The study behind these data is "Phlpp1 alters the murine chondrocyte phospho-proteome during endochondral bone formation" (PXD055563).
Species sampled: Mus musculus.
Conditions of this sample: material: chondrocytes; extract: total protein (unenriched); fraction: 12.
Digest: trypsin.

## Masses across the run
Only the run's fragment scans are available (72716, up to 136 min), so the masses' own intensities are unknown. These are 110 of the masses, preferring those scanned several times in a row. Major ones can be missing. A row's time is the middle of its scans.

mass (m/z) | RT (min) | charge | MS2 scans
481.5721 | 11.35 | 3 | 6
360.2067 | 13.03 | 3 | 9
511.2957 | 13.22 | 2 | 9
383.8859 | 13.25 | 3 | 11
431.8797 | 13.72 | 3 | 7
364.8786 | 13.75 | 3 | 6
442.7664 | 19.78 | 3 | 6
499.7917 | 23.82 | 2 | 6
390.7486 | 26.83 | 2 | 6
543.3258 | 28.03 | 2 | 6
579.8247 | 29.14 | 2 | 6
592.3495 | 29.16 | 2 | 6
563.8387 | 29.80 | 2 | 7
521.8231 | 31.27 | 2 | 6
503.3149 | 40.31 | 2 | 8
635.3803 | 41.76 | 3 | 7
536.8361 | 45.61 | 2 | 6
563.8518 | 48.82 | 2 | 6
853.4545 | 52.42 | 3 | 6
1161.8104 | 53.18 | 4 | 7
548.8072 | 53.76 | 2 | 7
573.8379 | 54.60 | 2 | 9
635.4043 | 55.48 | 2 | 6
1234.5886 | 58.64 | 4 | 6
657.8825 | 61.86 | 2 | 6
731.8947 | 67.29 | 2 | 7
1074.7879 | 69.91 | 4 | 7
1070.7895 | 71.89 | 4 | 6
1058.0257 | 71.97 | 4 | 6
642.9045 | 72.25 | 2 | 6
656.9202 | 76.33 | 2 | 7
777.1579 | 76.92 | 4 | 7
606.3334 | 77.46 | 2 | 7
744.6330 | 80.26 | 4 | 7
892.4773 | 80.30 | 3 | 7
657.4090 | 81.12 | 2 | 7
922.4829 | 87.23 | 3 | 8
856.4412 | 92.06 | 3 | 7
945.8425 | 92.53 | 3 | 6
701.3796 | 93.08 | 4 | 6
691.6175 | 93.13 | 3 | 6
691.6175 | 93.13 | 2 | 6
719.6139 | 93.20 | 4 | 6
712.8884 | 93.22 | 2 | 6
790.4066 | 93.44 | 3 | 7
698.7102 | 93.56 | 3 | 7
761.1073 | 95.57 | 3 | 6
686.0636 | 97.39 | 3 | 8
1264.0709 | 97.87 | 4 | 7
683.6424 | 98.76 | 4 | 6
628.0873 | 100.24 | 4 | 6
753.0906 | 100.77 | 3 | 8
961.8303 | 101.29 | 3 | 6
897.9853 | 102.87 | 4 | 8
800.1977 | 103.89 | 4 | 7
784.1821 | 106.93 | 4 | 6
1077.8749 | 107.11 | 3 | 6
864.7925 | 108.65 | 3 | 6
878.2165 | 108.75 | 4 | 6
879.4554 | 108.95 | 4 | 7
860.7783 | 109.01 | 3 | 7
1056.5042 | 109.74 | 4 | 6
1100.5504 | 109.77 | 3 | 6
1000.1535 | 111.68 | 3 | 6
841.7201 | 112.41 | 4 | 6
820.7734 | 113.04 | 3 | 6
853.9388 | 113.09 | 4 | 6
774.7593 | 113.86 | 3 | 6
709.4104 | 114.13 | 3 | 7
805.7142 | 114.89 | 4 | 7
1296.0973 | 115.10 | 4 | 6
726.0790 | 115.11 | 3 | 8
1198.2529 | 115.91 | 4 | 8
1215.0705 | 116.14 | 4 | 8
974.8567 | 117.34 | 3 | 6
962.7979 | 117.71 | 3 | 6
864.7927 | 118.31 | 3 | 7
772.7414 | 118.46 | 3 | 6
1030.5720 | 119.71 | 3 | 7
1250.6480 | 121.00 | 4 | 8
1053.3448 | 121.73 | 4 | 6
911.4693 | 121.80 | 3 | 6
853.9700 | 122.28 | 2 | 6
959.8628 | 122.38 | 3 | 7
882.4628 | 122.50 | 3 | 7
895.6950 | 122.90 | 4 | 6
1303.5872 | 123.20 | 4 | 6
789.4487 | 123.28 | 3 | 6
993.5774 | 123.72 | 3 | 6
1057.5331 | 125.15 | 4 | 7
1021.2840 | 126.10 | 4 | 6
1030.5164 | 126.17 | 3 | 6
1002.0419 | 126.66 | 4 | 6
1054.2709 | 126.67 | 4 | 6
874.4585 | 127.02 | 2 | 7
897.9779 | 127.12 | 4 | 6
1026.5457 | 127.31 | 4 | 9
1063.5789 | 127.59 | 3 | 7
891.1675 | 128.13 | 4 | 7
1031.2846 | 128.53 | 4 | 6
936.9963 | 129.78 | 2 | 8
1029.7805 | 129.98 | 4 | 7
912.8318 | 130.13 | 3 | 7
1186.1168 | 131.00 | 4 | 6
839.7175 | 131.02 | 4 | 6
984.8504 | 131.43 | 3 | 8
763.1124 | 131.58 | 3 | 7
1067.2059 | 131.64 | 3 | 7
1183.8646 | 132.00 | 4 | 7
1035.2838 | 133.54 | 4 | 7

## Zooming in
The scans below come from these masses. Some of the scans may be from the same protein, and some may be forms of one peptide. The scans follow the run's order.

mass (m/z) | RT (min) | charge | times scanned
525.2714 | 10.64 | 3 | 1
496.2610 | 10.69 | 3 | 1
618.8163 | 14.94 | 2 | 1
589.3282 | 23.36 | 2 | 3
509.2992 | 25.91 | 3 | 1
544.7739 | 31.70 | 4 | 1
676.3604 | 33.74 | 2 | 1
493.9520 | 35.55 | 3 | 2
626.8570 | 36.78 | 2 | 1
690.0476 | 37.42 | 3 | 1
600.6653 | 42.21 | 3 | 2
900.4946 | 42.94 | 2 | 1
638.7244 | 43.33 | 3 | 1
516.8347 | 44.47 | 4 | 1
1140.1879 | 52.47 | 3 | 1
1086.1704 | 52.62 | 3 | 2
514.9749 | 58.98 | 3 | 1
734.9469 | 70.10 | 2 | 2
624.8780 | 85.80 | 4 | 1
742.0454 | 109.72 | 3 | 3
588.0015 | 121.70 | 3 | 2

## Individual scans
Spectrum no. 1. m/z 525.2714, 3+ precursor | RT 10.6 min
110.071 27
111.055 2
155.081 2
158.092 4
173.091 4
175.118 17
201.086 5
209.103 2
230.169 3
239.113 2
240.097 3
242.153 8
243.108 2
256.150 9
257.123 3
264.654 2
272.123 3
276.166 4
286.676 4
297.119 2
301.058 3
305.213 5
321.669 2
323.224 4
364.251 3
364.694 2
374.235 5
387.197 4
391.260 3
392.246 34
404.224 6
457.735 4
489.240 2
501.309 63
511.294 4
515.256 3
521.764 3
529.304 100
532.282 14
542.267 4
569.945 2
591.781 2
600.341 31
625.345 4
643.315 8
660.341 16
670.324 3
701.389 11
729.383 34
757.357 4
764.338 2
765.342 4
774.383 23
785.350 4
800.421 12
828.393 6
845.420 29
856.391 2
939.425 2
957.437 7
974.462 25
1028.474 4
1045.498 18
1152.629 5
Assignment: [TMTpro]-SHAEANQQQTR
Est. probability: 0.99
Protein: Ribosome-binding protein 1 (Rrbp1, Q99PL5)
Marked peaks: H immonium 110.071; y1-NH3+ 158.092; int(AE-CO) 173.091; y1+ 175.118; int(AE) 201.086; int(HA) 209.103; int(NQ) 243.108; b2-H2O++ 256.150; int(QQ) 257.123; int(AEA) 272.123; y2+ 276.166; cleaved tag 305.213; y5-H2O++ 321.669; a1+ 364.251; y3-NH3+ 387.197; b1+ 392.246; y3+ 404.224; b6++ 457.735; a2+ 501.309; b2-H2O+ 511.294; y4-NH3+ 515.256; b7++ 521.764; b2+ 529.304; y4+ 532.282; y10++ 591.781; b3+ 600.341; y5-NH3+ 643.315; y5+ 660.341; a4+ 701.389; b4+ 729.383; y6-NH3+ 757.357; y6+ 774.383; b5+ 800.421; y7-NH3+ 828.393; y7+ 845.420; y8-NH3+ 957.437; y8+ 974.462; y9-NH3+ 1028.474; y9+ 1045.498

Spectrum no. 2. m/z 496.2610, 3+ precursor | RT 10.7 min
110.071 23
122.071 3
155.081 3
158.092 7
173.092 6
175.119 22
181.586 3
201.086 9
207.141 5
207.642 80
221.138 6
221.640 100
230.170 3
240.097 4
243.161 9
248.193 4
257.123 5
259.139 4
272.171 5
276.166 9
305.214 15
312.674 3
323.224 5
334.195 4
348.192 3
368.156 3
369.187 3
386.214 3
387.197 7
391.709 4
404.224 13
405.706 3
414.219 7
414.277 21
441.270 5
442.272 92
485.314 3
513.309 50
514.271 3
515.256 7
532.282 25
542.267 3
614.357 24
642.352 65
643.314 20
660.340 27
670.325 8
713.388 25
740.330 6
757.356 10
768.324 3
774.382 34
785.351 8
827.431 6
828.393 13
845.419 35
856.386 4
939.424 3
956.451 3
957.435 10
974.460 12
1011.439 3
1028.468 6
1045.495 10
Relative to scan 1, this peptide measures about 87.03 Da lighter. The peaks in common include scan 1's y2+, y3+, y4+, y5+, y6+, y7+, y8+ and y9+. Moved by the same mass, divided by the ion's charge: that scan's b2+ to 442.272 (b1+ here), b3+ to 513.309 (b2+ here), b4+ to 642.352 (b3+ here), b5+ to 713.388 (b4+ here), b6++ to 414.219 (b5++ here).
Assignment: [TMTpro]-HAEANQQQTR
Est. probability: 0.99
Protein: Ribosome-binding protein 1 (Rrbp1, Q99PL5)
Marked peaks: H immonium 110.071; y1-NH3+ 158.092; int(AE-CO) 173.092; y1+ 175.119; int(AE) 201.086; b1++ 221.640; int(QQ) 257.123; y2-NH3+ 259.139; y2+ 276.166; cleaved tag 305.214; b3-H2O++ 312.674; b4-H2O++ 348.192; y3-H2O+ 386.214; y3-NH3+ 387.197; y3+ 404.224; b5-NH3++ 405.706; b5++ 414.219; a1+ 414.277; b1+ 442.272; a2+ 485.314; b2+ 513.309; y4-H2O+ 514.271; y4-NH3+ 515.256; y4+ 532.282; a3+ 614.357; b3+ 642.352; y5-NH3+ 643.314; y5+ 660.340; b4+ 713.388; y6-NH3+ 757.356; y6+ 774.382; b5+ 827.431; y7-NH3+ 828.393; y7+ 845.419; y8-H2O+ 956.451; y8-NH3+ 957.435; y8+ 974.460; y9-NH3+ 1028.468; y9+ 1045.495

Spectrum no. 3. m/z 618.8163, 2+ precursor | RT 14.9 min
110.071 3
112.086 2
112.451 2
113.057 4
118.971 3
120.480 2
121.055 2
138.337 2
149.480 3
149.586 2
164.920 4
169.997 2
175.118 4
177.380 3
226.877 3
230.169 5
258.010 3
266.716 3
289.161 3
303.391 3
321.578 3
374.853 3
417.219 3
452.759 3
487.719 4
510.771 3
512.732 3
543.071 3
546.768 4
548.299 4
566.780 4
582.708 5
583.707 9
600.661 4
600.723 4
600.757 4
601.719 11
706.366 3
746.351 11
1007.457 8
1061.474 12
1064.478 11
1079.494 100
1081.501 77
Assignment: [TMTpro]-GEGASNQNR
Est. probability: 0.90
Protein: Ribosome-binding protein 1 (Rrbp1, Q99PL5)
Marked peaks: R-NH3 immonium 112.086; y1+ 175.118; y2+ 289.161; y3+ 417.219; b3+ 548.299; b5+ 706.366; y7+ 746.351

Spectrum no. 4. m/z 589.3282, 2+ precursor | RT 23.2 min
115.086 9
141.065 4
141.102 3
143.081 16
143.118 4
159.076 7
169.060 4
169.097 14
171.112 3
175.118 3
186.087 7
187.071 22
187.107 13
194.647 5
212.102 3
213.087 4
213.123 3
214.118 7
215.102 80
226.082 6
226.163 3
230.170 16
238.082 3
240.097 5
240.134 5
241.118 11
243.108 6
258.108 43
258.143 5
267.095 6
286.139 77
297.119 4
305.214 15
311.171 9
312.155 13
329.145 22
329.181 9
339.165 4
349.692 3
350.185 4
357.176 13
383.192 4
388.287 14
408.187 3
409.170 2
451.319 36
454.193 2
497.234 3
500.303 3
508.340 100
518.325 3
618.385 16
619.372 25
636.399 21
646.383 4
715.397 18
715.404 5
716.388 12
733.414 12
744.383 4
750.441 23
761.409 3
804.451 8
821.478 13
Assignment: VDAAANQGK[TMTpro]
Est. probability: 0.99
Protein: Ribosome-binding protein 1 (Rrbp1, Q99PL5)
Marked peaks: int(AA-CO) 115.086; int(AA) 143.081; int(DA-CO) 159.076; int(AN) 186.087; int(DA) 187.071; a2+ 187.107; int(AAA) 214.118; b2+ 215.102; int(NQ) 243.108; int(DAA) 258.108; a3+ 258.143; b3+ 286.139; cleaved tag 305.214; int(DAAA) 329.145; a4+ 329.181; b4-H2O+ 339.165; b4+ 357.176; y1+ 451.319; y2+ 508.340; y3-H2O+ 618.385; y3-NH3+ 619.372; y3+ 636.399; y4-NH3+ 733.414; y4+ 750.441; y5-NH3+ 804.451; y5+ 821.478

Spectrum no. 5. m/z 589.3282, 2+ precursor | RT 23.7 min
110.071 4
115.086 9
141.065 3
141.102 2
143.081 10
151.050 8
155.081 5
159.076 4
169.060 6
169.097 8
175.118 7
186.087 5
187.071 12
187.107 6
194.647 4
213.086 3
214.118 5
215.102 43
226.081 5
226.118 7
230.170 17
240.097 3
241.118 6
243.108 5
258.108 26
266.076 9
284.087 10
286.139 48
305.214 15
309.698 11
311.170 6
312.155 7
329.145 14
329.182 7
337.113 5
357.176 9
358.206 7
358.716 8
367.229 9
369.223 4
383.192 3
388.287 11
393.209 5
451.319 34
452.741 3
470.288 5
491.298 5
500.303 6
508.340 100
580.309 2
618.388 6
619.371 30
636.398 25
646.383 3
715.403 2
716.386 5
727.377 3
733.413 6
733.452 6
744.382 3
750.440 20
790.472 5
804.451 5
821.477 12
The same precursor as scan 4. The peaks in common include that scan's b2+, b3+, b4+, y1+, y2+, y3+, y4+ and y5+.
Assignment: VDAAANQGK[TMTpro]
Est. probability: 0.99
Protein: Ribosome-binding protein 1 (Rrbp1, Q99PL5)
Marked peaks: int(AA-CO) 115.086; int(AA) 143.081; int(DA-CO) 159.076; int(AN) 186.087; int(DA) 187.071; a2+ 187.107; int(AAA) 214.118; b2+ 215.102; int(NQ) 243.108; int(DAA) 258.108; b3+ 286.139; cleaved tag 305.214; int(DAAA) 329.145; a4+ 329.182; b4+ 357.176; y1+ 451.319; y2+ 508.340; y3-H2O+ 618.388; y3-NH3+ 619.371; y3+ 636.398; y4-NH3+ 733.413; y4+ 750.440; y5-NH3+ 804.451; y5+ 821.477

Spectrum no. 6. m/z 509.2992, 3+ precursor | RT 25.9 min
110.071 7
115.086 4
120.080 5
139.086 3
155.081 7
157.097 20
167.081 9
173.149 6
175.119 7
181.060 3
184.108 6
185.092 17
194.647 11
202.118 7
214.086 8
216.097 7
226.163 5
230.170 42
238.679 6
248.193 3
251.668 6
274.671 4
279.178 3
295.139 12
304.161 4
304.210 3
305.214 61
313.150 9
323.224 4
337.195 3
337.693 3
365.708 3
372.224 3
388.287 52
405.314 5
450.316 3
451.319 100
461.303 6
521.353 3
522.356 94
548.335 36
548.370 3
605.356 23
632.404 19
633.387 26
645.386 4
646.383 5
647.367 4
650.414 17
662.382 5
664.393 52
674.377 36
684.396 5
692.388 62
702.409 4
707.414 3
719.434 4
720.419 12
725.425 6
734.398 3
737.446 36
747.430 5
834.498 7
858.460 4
Assignment: K[TMTpro]DGSPSQAK[TMTpro]
Est. probability: 0.85
Not ruled out: [TMTpro]-KDGSPSQAK[TMTpro], 0.10
These differ only in where the modification sits.
Protein: Ribosome-binding protein 1 (Rrbp1, Q99PL5)
Marked peaks, assuming the first: int(SP-CO) 157.097; int(SP-H2O) 167.081; int(SP) 185.092; int(SQ) 216.097; y1++ 226.163; b2++ 274.671; int(PSQ-H2O) 295.139; cleaved tag 305.214; int(PSQ) 313.150; b4-H2O++ 337.693; a1+ 405.314; y1+ 451.319; y2+ 522.356; b2+ 548.335; b3+ 605.356; y3-H2O+ 632.404; y3-NH3+ 633.387; y3+ 650.414; a4+ 664.393; b4-H2O+ 674.377; b4+ 692.388; y4-H2O+ 719.434; y4-NH3+ 720.419; y4+ 737.446; y5+ 834.498; b6-H2O+ 858.460

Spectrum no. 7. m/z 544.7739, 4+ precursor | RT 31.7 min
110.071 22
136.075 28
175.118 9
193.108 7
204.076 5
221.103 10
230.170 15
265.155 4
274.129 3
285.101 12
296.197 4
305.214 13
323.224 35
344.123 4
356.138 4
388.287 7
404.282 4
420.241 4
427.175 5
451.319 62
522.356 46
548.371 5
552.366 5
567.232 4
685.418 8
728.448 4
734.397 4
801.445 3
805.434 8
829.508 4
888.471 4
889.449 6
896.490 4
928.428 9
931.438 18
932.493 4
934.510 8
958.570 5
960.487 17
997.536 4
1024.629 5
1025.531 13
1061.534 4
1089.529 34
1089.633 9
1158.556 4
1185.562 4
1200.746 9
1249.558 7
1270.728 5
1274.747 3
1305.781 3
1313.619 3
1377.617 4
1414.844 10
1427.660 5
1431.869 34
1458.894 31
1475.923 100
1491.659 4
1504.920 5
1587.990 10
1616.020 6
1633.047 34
Assignment: [TMTpro]-HM[Oxidation]AAASAEC[Carbamidomethyl]QNYAK[TMTpro]
Est. probability: 0.99
Protein: Ribosome-binding protein 1 (Rrbp1, Q99PL5)
Marked peaks: H immonium 110.071; Y immonium 136.075; cleaved tag 305.214; y1+ 451.319; y2+ 522.356; y3+ 685.418; b6+ 889.449; b7-CH4SO+ 896.490; a7+ 932.493; b7+ 960.487; b8-CH4SO+ 1025.531; a8+ 1061.534; b8+ 1089.529; b9-CH4SO+ 1185.562; b9+ 1249.558; b10-CH4SO+ 1313.619; b10+ 1377.617; b11-CH4SO+ 1427.660; b11+ 1491.659

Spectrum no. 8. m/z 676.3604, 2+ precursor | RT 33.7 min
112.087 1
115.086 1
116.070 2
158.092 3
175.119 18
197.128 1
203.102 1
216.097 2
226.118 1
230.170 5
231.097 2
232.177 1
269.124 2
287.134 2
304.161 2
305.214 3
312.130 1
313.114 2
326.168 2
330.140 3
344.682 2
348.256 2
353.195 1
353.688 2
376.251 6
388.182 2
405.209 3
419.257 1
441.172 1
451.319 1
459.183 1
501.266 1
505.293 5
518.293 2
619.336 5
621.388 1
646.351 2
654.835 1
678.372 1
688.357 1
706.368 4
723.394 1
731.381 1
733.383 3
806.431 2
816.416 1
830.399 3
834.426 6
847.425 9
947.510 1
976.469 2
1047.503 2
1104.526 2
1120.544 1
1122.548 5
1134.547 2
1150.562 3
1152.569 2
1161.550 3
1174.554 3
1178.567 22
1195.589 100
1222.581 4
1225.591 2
Assignment: [TMTpro]-AENSQLTER
Est. probability: 0.99
Protein: Ribosome-binding protein 1 (Rrbp1, Q99PL5)
Marked peaks: R-NH3 immonium 112.087; y1-NH3+ 158.092; y1+ 175.119; y2-NH3+ 287.134; y2+ 304.161; cleaved tag 305.214; int(NSQ-H2O) 312.130; int(NSQ) 330.140; a1+ 348.256; b1+ 376.251; y3-NH3+ 388.182; y3+ 405.209; int(ENSQ) 459.183; y4-NH3+ 501.266; b2+ 505.293; y4+ 518.293; b3+ 619.336; y5+ 646.351; a4+ 678.372; b4-H2O+ 688.357; b4+ 706.368; y6+ 733.383; a5+ 806.431; b5-H2O+ 816.416; y7-NH3+ 830.399; b5+ 834.426; y7+ 847.425; b6+ 947.510; y8+ 976.469

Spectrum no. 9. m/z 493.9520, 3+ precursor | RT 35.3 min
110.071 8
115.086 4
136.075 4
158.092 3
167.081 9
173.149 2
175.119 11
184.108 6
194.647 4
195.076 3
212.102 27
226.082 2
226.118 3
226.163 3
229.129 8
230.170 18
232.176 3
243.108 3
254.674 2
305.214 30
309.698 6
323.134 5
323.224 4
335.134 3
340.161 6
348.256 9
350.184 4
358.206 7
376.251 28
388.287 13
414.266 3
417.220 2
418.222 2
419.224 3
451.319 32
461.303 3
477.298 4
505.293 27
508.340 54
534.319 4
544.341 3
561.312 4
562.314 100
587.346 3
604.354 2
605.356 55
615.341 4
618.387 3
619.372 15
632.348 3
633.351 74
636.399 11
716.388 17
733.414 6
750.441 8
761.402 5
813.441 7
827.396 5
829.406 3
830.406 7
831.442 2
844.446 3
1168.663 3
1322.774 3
Assignment: [TMTpro]-AEGAPNQGK[TMTpro]
Est. probability: 0.99
Protein: Ribosome-binding protein 1 (Rrbp1, Q99PL5)
Marked peaks: int(PN-CO) 184.108; int(PN) 212.102; int(GAP) 226.118; y1++ 226.163; int(NQ) 243.108; y2++ 254.674; cleaved tag 305.214; int(PNQ) 340.161; a1+ 348.256; b1+ 376.251; y1+ 451.319; a2+ 477.298; b2+ 505.293; y2+ 508.340; a3+ 534.319; b3+ 562.314; a4+ 605.356; b4-H2O+ 615.341; y3-H2O+ 618.387; y3-NH3+ 619.372; b4+ 633.351; y3+ 636.399; y4-NH3+ 733.414; y4+ 750.441; b6+ 844.446

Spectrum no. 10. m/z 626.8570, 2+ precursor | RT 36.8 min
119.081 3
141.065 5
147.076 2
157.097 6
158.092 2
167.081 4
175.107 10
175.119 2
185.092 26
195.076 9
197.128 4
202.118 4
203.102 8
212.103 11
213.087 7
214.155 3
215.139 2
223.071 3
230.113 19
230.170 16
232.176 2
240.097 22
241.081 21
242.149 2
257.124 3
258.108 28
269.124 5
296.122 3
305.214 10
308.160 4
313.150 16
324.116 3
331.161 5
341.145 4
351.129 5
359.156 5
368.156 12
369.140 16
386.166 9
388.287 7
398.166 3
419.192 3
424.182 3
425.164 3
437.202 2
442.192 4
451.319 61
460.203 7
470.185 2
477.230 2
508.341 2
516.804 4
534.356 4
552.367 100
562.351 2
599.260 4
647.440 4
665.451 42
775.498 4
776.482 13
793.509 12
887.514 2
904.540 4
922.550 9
Assignment: TTQEQLTK[TMTpro]
Est. probability: 0.99
Protein: Ribosome-binding protein 1 (Rrbp1, Q99PL5)
Marked peaks: a2+ 175.107; b2-H2O+ 185.092; int(LT-H2O) 197.128; int(TQ-CO) 202.118; b2+ 203.102; int(TQ-H2O) 212.103; int(QL-CO) 214.155; int(LT) 215.139; int(TQ) 230.113; int(QE-H2O) 240.097; int(QL) 242.149; int(QE) 258.108; cleaved tag 305.214; b3-H2O+ 313.150; b3+ 331.161; int(TQE-H2O) 341.145; int(TQE) 359.156; int(QEQ-H2O) 368.156; int(QEQ) 386.166; b4-H2O+ 442.192; y1+ 451.319; b4+ 460.203; y6-H2O++ 516.804; y2-H2O+ 534.356; y2+ 552.367; y3-H2O+ 647.440; y3+ 665.451; y4-H2O+ 775.498; y4-NH3+ 776.482; y4+ 793.509; y5-H2O+ 904.540; y5+ 922.550

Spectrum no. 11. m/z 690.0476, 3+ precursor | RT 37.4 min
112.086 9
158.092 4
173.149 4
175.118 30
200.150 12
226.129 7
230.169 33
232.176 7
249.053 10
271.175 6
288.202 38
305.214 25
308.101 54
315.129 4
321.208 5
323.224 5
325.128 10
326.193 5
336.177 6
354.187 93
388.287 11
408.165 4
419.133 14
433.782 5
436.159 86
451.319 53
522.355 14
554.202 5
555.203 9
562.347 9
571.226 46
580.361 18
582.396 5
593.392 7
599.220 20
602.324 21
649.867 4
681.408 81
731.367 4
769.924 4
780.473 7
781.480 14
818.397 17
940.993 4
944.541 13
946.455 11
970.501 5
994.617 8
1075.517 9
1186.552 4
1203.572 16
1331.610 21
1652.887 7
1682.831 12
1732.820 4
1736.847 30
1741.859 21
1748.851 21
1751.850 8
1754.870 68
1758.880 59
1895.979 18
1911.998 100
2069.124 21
Assignment: [TMTpro]-K[TMTpro]EQQQSEANELR
Est. probability: 0.90
Protein: G kinase-anchoring protein 1 (Gkap1, Q9JMB0)
Marked peaks: R-NH3 immonium 112.086; y1-NH3+ 158.092; y1+ 175.118; y2-NH3+ 271.175; y2+ 288.202; cleaved tag 305.214; b2++ 433.782; y5+ 602.324; y6+ 731.367; y7+ 818.397; y8+ 946.455; b3+ 994.617; y11+ 1331.610

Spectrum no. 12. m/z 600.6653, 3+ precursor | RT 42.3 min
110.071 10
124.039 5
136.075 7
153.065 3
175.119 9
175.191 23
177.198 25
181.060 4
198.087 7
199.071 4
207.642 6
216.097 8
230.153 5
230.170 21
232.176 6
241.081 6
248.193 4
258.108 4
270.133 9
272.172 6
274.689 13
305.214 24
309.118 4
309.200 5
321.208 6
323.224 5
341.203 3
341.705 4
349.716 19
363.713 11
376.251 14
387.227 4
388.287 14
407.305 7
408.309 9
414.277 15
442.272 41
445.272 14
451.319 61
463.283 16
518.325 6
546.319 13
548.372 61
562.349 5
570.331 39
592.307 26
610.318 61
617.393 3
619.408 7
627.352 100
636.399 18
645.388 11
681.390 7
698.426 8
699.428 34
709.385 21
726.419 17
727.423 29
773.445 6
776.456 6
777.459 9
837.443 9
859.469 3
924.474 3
Assignment: [TMTpro]-ASM[Oxidation]VQSQEAPK[TMTpro]
Est. probability: 0.99
Protein: Ribosome-binding protein 1 (Rrbp1, Q99PL5)
Marked peaks: y2++ 274.689; cleaved tag 305.214; b1+ 376.251; b2-H2O+ 445.272; y1+ 451.319; b2+ 463.283; b3-CH4SO+ 546.319; y2+ 548.372; b3-H2O+ 592.307; b3+ 610.318; y3+ 619.408; b4-CH4SO+ 645.388; a4+ 681.390; b4+ 709.385; b5-CH4SO+ 773.445; b5+ 837.443; b6+ 924.474

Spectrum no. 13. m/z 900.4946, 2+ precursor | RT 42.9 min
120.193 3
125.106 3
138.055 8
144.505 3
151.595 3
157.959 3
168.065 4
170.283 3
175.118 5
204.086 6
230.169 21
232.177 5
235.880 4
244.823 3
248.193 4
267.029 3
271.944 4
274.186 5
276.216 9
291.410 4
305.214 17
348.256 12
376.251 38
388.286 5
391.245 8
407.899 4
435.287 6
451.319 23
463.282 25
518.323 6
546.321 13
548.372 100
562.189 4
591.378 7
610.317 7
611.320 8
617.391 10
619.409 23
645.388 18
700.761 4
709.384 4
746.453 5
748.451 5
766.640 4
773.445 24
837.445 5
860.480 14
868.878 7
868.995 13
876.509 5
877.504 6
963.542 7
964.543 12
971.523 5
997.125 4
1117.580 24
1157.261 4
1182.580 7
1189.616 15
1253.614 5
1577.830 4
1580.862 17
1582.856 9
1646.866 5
The same neutral mass as scan 12, in a different charge state. The peaks in common include scan 12's b1+, b2+, b3+, b4+, b5+, y1+, y2+ and y3+.
Assignment: [TMTpro]-ASM[Oxidation]VQSQEAPK[TMTpro]
Est. probability: 0.99
Protein: Ribosome-binding protein 1 (Rrbp1, Q99PL5)
Marked peaks: cleaved tag 305.214; a1+ 348.256; b1+ 376.251; a2+ 435.287; y1+ 451.319; b2+ 463.282; b3-CH4SO+ 546.321; y2+ 548.372; b3+ 610.317; y3+ 619.409; b4-CH4SO+ 645.388; b4+ 709.384; y4+ 748.451; b5-CH4SO+ 773.445; b5+ 837.445; b6-CH4SO+ 860.480; y5+ 876.509; y6+ 963.542; b8-CH4SO+ 1117.580

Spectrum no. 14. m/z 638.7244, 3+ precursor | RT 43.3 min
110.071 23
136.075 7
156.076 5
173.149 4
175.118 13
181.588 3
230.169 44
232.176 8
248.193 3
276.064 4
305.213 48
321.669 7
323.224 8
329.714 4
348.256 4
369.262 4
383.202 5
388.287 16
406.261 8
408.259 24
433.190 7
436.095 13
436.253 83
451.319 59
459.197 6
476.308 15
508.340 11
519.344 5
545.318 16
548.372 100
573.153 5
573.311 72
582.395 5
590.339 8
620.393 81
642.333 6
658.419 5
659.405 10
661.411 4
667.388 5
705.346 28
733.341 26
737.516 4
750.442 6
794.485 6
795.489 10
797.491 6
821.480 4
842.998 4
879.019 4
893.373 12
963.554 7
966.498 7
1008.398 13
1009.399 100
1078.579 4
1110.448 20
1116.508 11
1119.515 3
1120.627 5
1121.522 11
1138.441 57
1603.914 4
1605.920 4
Compared with scan 4, the neutral mass is about 736.51 Da heavier. Shared peaks include that scan's y1+, y2+, y4+ and y5+.
Assignment: [TMTpro]-K[TMTpro]VDAAANQGK[TMTpro]
Est. probability: 0.90
Protein: Ribosome-binding protein 1 (Rrbp1, Q99PL5)
Marked peaks: cleaved tag 305.213; b1++ 369.262; y1+ 451.319; b3++ 476.308; y2+ 508.340; b1+ 737.516; y4+ 750.442; y5+ 821.480; y7+ 963.554; y8+ 1078.579

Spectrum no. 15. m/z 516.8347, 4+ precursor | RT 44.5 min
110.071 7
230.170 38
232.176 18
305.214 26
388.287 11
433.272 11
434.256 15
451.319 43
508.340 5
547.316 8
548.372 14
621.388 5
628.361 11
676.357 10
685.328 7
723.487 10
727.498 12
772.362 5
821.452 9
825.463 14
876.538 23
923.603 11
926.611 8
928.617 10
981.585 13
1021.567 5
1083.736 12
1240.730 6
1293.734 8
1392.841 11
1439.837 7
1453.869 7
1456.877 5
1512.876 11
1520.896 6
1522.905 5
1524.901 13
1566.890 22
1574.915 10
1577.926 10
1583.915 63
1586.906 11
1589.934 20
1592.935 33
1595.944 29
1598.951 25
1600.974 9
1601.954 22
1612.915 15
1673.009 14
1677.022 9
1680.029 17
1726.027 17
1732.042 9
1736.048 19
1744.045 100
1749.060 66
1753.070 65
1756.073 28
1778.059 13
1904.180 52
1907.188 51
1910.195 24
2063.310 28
Assignment: [TMTpro]-EK[TMTpro]DTVK[TMTpro]K[TMTpro]
Est. probability: 0.90
Protein: Ribosome-binding protein 1 (Rrbp1, Q99PL5)
Marked peaks: cleaved tag 305.214; b1+ 434.256; y1+ 451.319; b3+ 981.585; y4+ 1083.736

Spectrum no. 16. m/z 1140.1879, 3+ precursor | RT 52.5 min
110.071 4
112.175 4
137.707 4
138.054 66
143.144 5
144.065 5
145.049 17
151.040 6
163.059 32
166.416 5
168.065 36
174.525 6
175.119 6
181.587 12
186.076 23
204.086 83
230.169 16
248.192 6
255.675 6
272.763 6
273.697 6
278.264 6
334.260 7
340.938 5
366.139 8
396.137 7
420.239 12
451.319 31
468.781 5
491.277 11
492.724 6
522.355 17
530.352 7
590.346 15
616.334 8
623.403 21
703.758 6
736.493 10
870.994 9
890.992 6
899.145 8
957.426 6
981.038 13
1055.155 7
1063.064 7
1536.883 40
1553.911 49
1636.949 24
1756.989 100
Assignment: [TMTpro]-DAVNN[Glycan:HexNAc2Hex9]ITAK[TMTpro]
Est. probability: 0.90
Protein: Voltage-dependent calcium channel subunit alpha-2/delta-1 (Cacna2d1, O08532)
Marked peaks: oxonium HexNAc fragment 138.054; oxonium HexNAc fragment 144.065; oxonium HexNAc-2H2O 168.065; oxonium HexNAc-H2O 186.076; oxonium HexNAc 204.086; oxonium HexHexNAc 366.139; b1+ 420.239; y1+ 451.319; b2+ 491.277; y2+ 522.355; b3+ 590.346; y3+ 623.403; y4+ 736.493; Y0+ 1553.911; Y1+ 1756.989

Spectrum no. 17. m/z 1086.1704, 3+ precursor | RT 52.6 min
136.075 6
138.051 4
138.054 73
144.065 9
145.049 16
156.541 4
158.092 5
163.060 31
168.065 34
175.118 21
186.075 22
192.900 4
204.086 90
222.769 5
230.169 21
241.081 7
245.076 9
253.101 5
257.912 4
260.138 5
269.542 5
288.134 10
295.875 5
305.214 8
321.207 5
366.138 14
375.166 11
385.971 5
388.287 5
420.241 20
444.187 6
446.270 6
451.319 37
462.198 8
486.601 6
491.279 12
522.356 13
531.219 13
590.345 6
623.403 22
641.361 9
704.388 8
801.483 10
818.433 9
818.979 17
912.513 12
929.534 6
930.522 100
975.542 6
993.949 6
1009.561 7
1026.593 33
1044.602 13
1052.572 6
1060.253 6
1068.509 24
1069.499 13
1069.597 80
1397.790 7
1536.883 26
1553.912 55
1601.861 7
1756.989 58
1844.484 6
Assignment: [TMTpro]-DAVNN[Glycan:HexNAc2Hex8]ITAK[TMTpro]
Est. probability: 0.90
Protein: Voltage-dependent calcium channel subunit alpha-2/delta-1 (Cacna2d1, O08532)
Marked peaks: oxonium HexNAc fragment 138.054; oxonium HexNAc fragment 144.065; oxonium HexNAc-2H2O 168.065; oxonium HexNAc-H2O 186.075; oxonium HexNAc 204.086; cleaved tag 305.214; oxonium HexHexNAc 366.138; b1+ 420.241; y1+ 451.319; b2+ 491.279; y2+ 522.356; b3+ 590.345; y3+ 623.403; b4+ 704.388; b5+ 818.433; Y0+ 1553.912; Y1+ 1756.989

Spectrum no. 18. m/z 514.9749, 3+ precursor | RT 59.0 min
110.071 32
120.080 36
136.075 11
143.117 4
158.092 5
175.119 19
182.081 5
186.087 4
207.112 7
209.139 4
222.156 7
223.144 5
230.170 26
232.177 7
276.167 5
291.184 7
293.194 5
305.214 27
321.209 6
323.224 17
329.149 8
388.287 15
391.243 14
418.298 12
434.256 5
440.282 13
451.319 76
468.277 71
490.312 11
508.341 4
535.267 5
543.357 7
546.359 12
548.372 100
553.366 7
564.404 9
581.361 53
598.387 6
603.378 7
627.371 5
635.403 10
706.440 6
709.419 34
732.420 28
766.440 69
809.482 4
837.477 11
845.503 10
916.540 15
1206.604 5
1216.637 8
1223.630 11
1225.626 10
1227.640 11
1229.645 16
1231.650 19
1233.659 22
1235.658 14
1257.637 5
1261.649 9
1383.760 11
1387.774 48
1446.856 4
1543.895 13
Assignment: [TMTpro]-YIQGAASPK[TMTpro]
Est. probability: 0.99
Protein: Voltage-dependent calcium channel subunit alpha-2/delta-1 (Cacna2d1, O08532)
Marked peaks: Y immonium 136.075; int(QG-CO) 158.092; int(QG) 186.087; cleaved tag 305.214; a1+ 440.282; y1+ 451.319; b1+ 468.277; y2+ 548.372; a2+ 553.366; b2+ 581.361; y3+ 635.403; y4+ 706.440; b3+ 709.419; b4+ 766.440; a5+ 809.482; b5+ 837.477

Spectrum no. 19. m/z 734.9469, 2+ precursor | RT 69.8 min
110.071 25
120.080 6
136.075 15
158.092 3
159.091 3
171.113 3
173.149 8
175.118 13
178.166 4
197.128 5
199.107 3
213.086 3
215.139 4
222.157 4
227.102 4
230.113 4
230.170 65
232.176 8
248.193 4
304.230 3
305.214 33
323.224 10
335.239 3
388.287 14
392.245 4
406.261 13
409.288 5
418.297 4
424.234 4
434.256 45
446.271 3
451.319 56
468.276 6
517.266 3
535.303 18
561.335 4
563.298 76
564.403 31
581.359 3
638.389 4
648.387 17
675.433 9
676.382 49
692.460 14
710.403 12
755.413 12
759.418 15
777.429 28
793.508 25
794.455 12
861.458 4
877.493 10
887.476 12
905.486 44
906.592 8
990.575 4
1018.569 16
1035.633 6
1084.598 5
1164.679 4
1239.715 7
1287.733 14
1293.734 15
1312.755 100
Assignment: [TMTpro]-EEITQLK[TMTpro]
Est. probability: 0.99
Protein: Ribosome-binding protein 1 (Rrbp1, Q99PL5)
Marked peaks: int(IT-H2O) 197.128; int(IT) 215.139; int(TQ) 230.113; cleaved tag 305.214; a1+ 406.261; b1+ 434.256; y1+ 451.319; a2+ 535.303; b2+ 563.298; y2+ 564.403; a3+ 648.387; y3-NH3+ 675.433; b3+ 676.382; y3+ 692.460; b4-H2O+ 759.418; b4+ 777.429; y4+ 793.508; a5+ 877.493; b5-H2O+ 887.476; b5+ 905.486; y5+ 906.592; a6+ 990.575; b6+ 1018.569; y6+ 1035.633

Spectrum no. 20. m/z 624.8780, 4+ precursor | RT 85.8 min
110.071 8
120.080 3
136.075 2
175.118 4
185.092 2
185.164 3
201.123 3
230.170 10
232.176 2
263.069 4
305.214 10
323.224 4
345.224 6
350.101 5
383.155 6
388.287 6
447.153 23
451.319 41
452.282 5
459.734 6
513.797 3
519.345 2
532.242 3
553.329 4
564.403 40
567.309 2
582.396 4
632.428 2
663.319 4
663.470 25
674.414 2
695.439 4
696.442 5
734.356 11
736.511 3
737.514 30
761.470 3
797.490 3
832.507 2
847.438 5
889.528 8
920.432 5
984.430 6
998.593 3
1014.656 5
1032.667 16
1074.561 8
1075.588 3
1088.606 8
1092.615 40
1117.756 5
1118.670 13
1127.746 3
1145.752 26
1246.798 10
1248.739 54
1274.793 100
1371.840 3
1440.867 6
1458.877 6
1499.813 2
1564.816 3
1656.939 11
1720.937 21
Assignment: [TMTpro]-K[TMTpro]PPTLEPSM[Oxidation]DIVLK[TMTpro]
Est. probability: 0.99
Protein: Ribosome-binding protein 1 (Rrbp1, Q99PL5)
Marked peaks: int(PS) 185.092; int(M[Oxidation]D) 263.069; cleaved tag 305.214; int(SM[Oxidation]D) 350.101; int(PSM[Oxidation]D) 447.153; y1+ 451.319; y2+ 564.403; y3+ 663.470; b1+ 737.514; b4-H2O+ 1014.656; b4+ 1032.667; a5+ 1117.756; b5-H2O+ 1127.746; b5+ 1145.752; a6+ 1246.798; precursor++ 1248.739; b6+ 1274.793; b7+ 1371.840; b8-H2O+ 1440.867; b8+ 1458.877; b10-CH4SO+ 1656.939; b10+ 1720.937

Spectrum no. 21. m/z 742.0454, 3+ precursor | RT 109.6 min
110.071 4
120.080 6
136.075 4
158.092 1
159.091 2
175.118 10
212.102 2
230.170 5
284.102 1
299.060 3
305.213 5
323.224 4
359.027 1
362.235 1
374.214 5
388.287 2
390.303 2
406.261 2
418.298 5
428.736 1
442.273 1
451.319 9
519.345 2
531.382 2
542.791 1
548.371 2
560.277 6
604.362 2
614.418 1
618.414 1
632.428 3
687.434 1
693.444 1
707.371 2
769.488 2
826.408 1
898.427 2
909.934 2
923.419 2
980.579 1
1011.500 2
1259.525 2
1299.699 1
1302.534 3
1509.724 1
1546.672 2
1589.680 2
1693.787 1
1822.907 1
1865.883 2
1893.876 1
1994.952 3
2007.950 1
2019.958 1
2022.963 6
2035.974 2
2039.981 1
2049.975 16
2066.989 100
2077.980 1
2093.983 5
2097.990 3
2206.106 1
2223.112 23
Assignment: [TMTpro]-TLVSTVGSMVFSEGEAQR + a sodium ion in place of a proton (+21.982 Da) (site open)
Est. probability: 0.40
Protein: Ribosome-binding protein 1 (Rrbp1, Q99PL5), if the peptide is right
Marked peaks: F immonium 120.080; y1-NH3+ 158.092; y1+ 175.118; cleaved tag 305.213; y3+ 374.214; b1+ 406.261; b2+ 519.345; y5+ 560.277; b3+ 618.414; b4-H2O+ 687.434; y17++ 909.934; y12-NH3+ 1302.534; y15-NH3+ 1589.680

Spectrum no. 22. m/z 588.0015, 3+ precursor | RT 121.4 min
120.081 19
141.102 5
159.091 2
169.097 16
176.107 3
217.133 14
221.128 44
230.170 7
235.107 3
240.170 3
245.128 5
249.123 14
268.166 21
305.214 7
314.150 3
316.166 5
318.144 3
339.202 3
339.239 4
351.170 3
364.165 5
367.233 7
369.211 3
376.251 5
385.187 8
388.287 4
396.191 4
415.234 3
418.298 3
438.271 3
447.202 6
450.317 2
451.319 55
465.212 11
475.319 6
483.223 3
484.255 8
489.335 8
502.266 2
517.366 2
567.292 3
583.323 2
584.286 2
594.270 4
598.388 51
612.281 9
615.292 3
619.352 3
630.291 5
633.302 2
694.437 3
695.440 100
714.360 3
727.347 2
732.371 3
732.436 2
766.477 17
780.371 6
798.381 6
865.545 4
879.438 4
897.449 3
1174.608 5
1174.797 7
Assignment: TFFSFPAVVAPFK[TMTpro]
Est. probability: 0.99
Protein: Glycine--tRNA ligase (Gars1, Q9CZD3)
Marked peaks: F immonium 120.081; int(PA-CO) 141.102; int(PA) 169.097; int(FP-CO) 217.133; a2+ 221.128; int(FS) 235.107; int(FP) 245.128; b2+ 249.123; int(PAV) 268.166; cleaved tag 305.214; int(FPA) 316.166; int(PAVV) 367.233; b3+ 396.191; int(FPAV) 415.234; int(PAVVA) 438.271; y1+ 451.319; b4-H2O+ 465.212; b4+ 483.223; y2+ 598.388; b5-H2O+ 612.281; b5+ 630.291; y3+ 695.440; b6+ 727.347; y4+ 766.477; b7-H2O+ 780.371; b7+ 798.381; y5+ 865.545; b8-H2O+ 879.438; b8+ 897.449

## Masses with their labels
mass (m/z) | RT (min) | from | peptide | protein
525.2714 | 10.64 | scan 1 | [TMTpro]-SHAEANQQQTR | Rrbp1
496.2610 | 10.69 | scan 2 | [TMTpro]-HAEANQQQTR | Rrbp1
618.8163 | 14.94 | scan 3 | [TMTpro]-GEGASNQNR | Rrbp1
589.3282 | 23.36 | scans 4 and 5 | VDAAANQGK[TMTpro] | Rrbp1
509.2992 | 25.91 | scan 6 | K[TMTpro]DGSPSQAK[TMTpro] (site uncertain) | Rrbp1
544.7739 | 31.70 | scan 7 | [TMTpro]-HM[Oxidation]AAASAEC[Carbamidomethyl]QNYAK[TMTpro] | Rrbp1
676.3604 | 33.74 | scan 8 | [TMTpro]-AENSQLTER | Rrbp1
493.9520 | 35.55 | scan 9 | [TMTpro]-AEGAPNQGK[TMTpro] | Rrbp1
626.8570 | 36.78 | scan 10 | TTQEQLTK[TMTpro] | Rrbp1
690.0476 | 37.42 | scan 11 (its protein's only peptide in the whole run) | [TMTpro]-K[TMTpro]EQQQSEANELR | Gkap1 (rests on one peptide)
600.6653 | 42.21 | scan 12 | [TMTpro]-ASM[Oxidation]VQSQEAPK[TMTpro] | Rrbp1
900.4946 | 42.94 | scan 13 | [TMTpro]-ASM[Oxidation]VQSQEAPK[TMTpro] | Rrbp1
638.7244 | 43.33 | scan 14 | [TMTpro]-K[TMTpro]VDAAANQGK[TMTpro] | Rrbp1
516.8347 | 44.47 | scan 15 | [TMTpro]-EK[TMTpro]DTVK[TMTpro]K[TMTpro] | Rrbp1
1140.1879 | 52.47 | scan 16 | [TMTpro]-DAVNN[Glycan:HexNAc2Hex9]ITAK[TMTpro] | Cacna2d1
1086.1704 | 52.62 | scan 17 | [TMTpro]-DAVNN[Glycan:HexNAc2Hex8]ITAK[TMTpro] | Cacna2d1
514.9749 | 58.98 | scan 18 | [TMTpro]-YIQGAASPK[TMTpro] | Cacna2d1
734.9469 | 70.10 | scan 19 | [TMTpro]-EEITQLK[TMTpro] | Rrbp1
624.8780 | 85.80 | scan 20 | [TMTpro]-K[TMTpro]PPTLEPSM[Oxidation]DIVLK[TMTpro] | Rrbp1
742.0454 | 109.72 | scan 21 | [TMTpro]-TLVSTVGSMVFSEGEAQR with a sodium ion in place of a proton (+21.982 Da); the site is not settled (only a guess) | Rrbp1, if the peptide is right
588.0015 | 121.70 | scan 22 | TFFSFPAVVAPFK[TMTpro] | Gars1

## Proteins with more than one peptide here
- Scans 1, 2, 3, 4, 5, 6, 7, 8, 9, 10, 12, 13, 14, 15, 19 and 20: 14 peptides of Ribosome-binding protein 1 (Rrbp1, Q99PL5). These scans cover residues 733-741, 773-781, 783-801, 813-823, 1151-1159, 1178-1188, 1299-1312, 1407-1420, 1539-1545 and 1571-1585 of its 1605 residues. Scan 21 may belong here too.
- Scans 16, 17 and 18: 2 peptides of Voltage-dependent calcium channel subunit alpha-2/delta-1 (Cacna2d1, O08532). These scans cover residues 244-252 and 320-328 of its 1103 residues.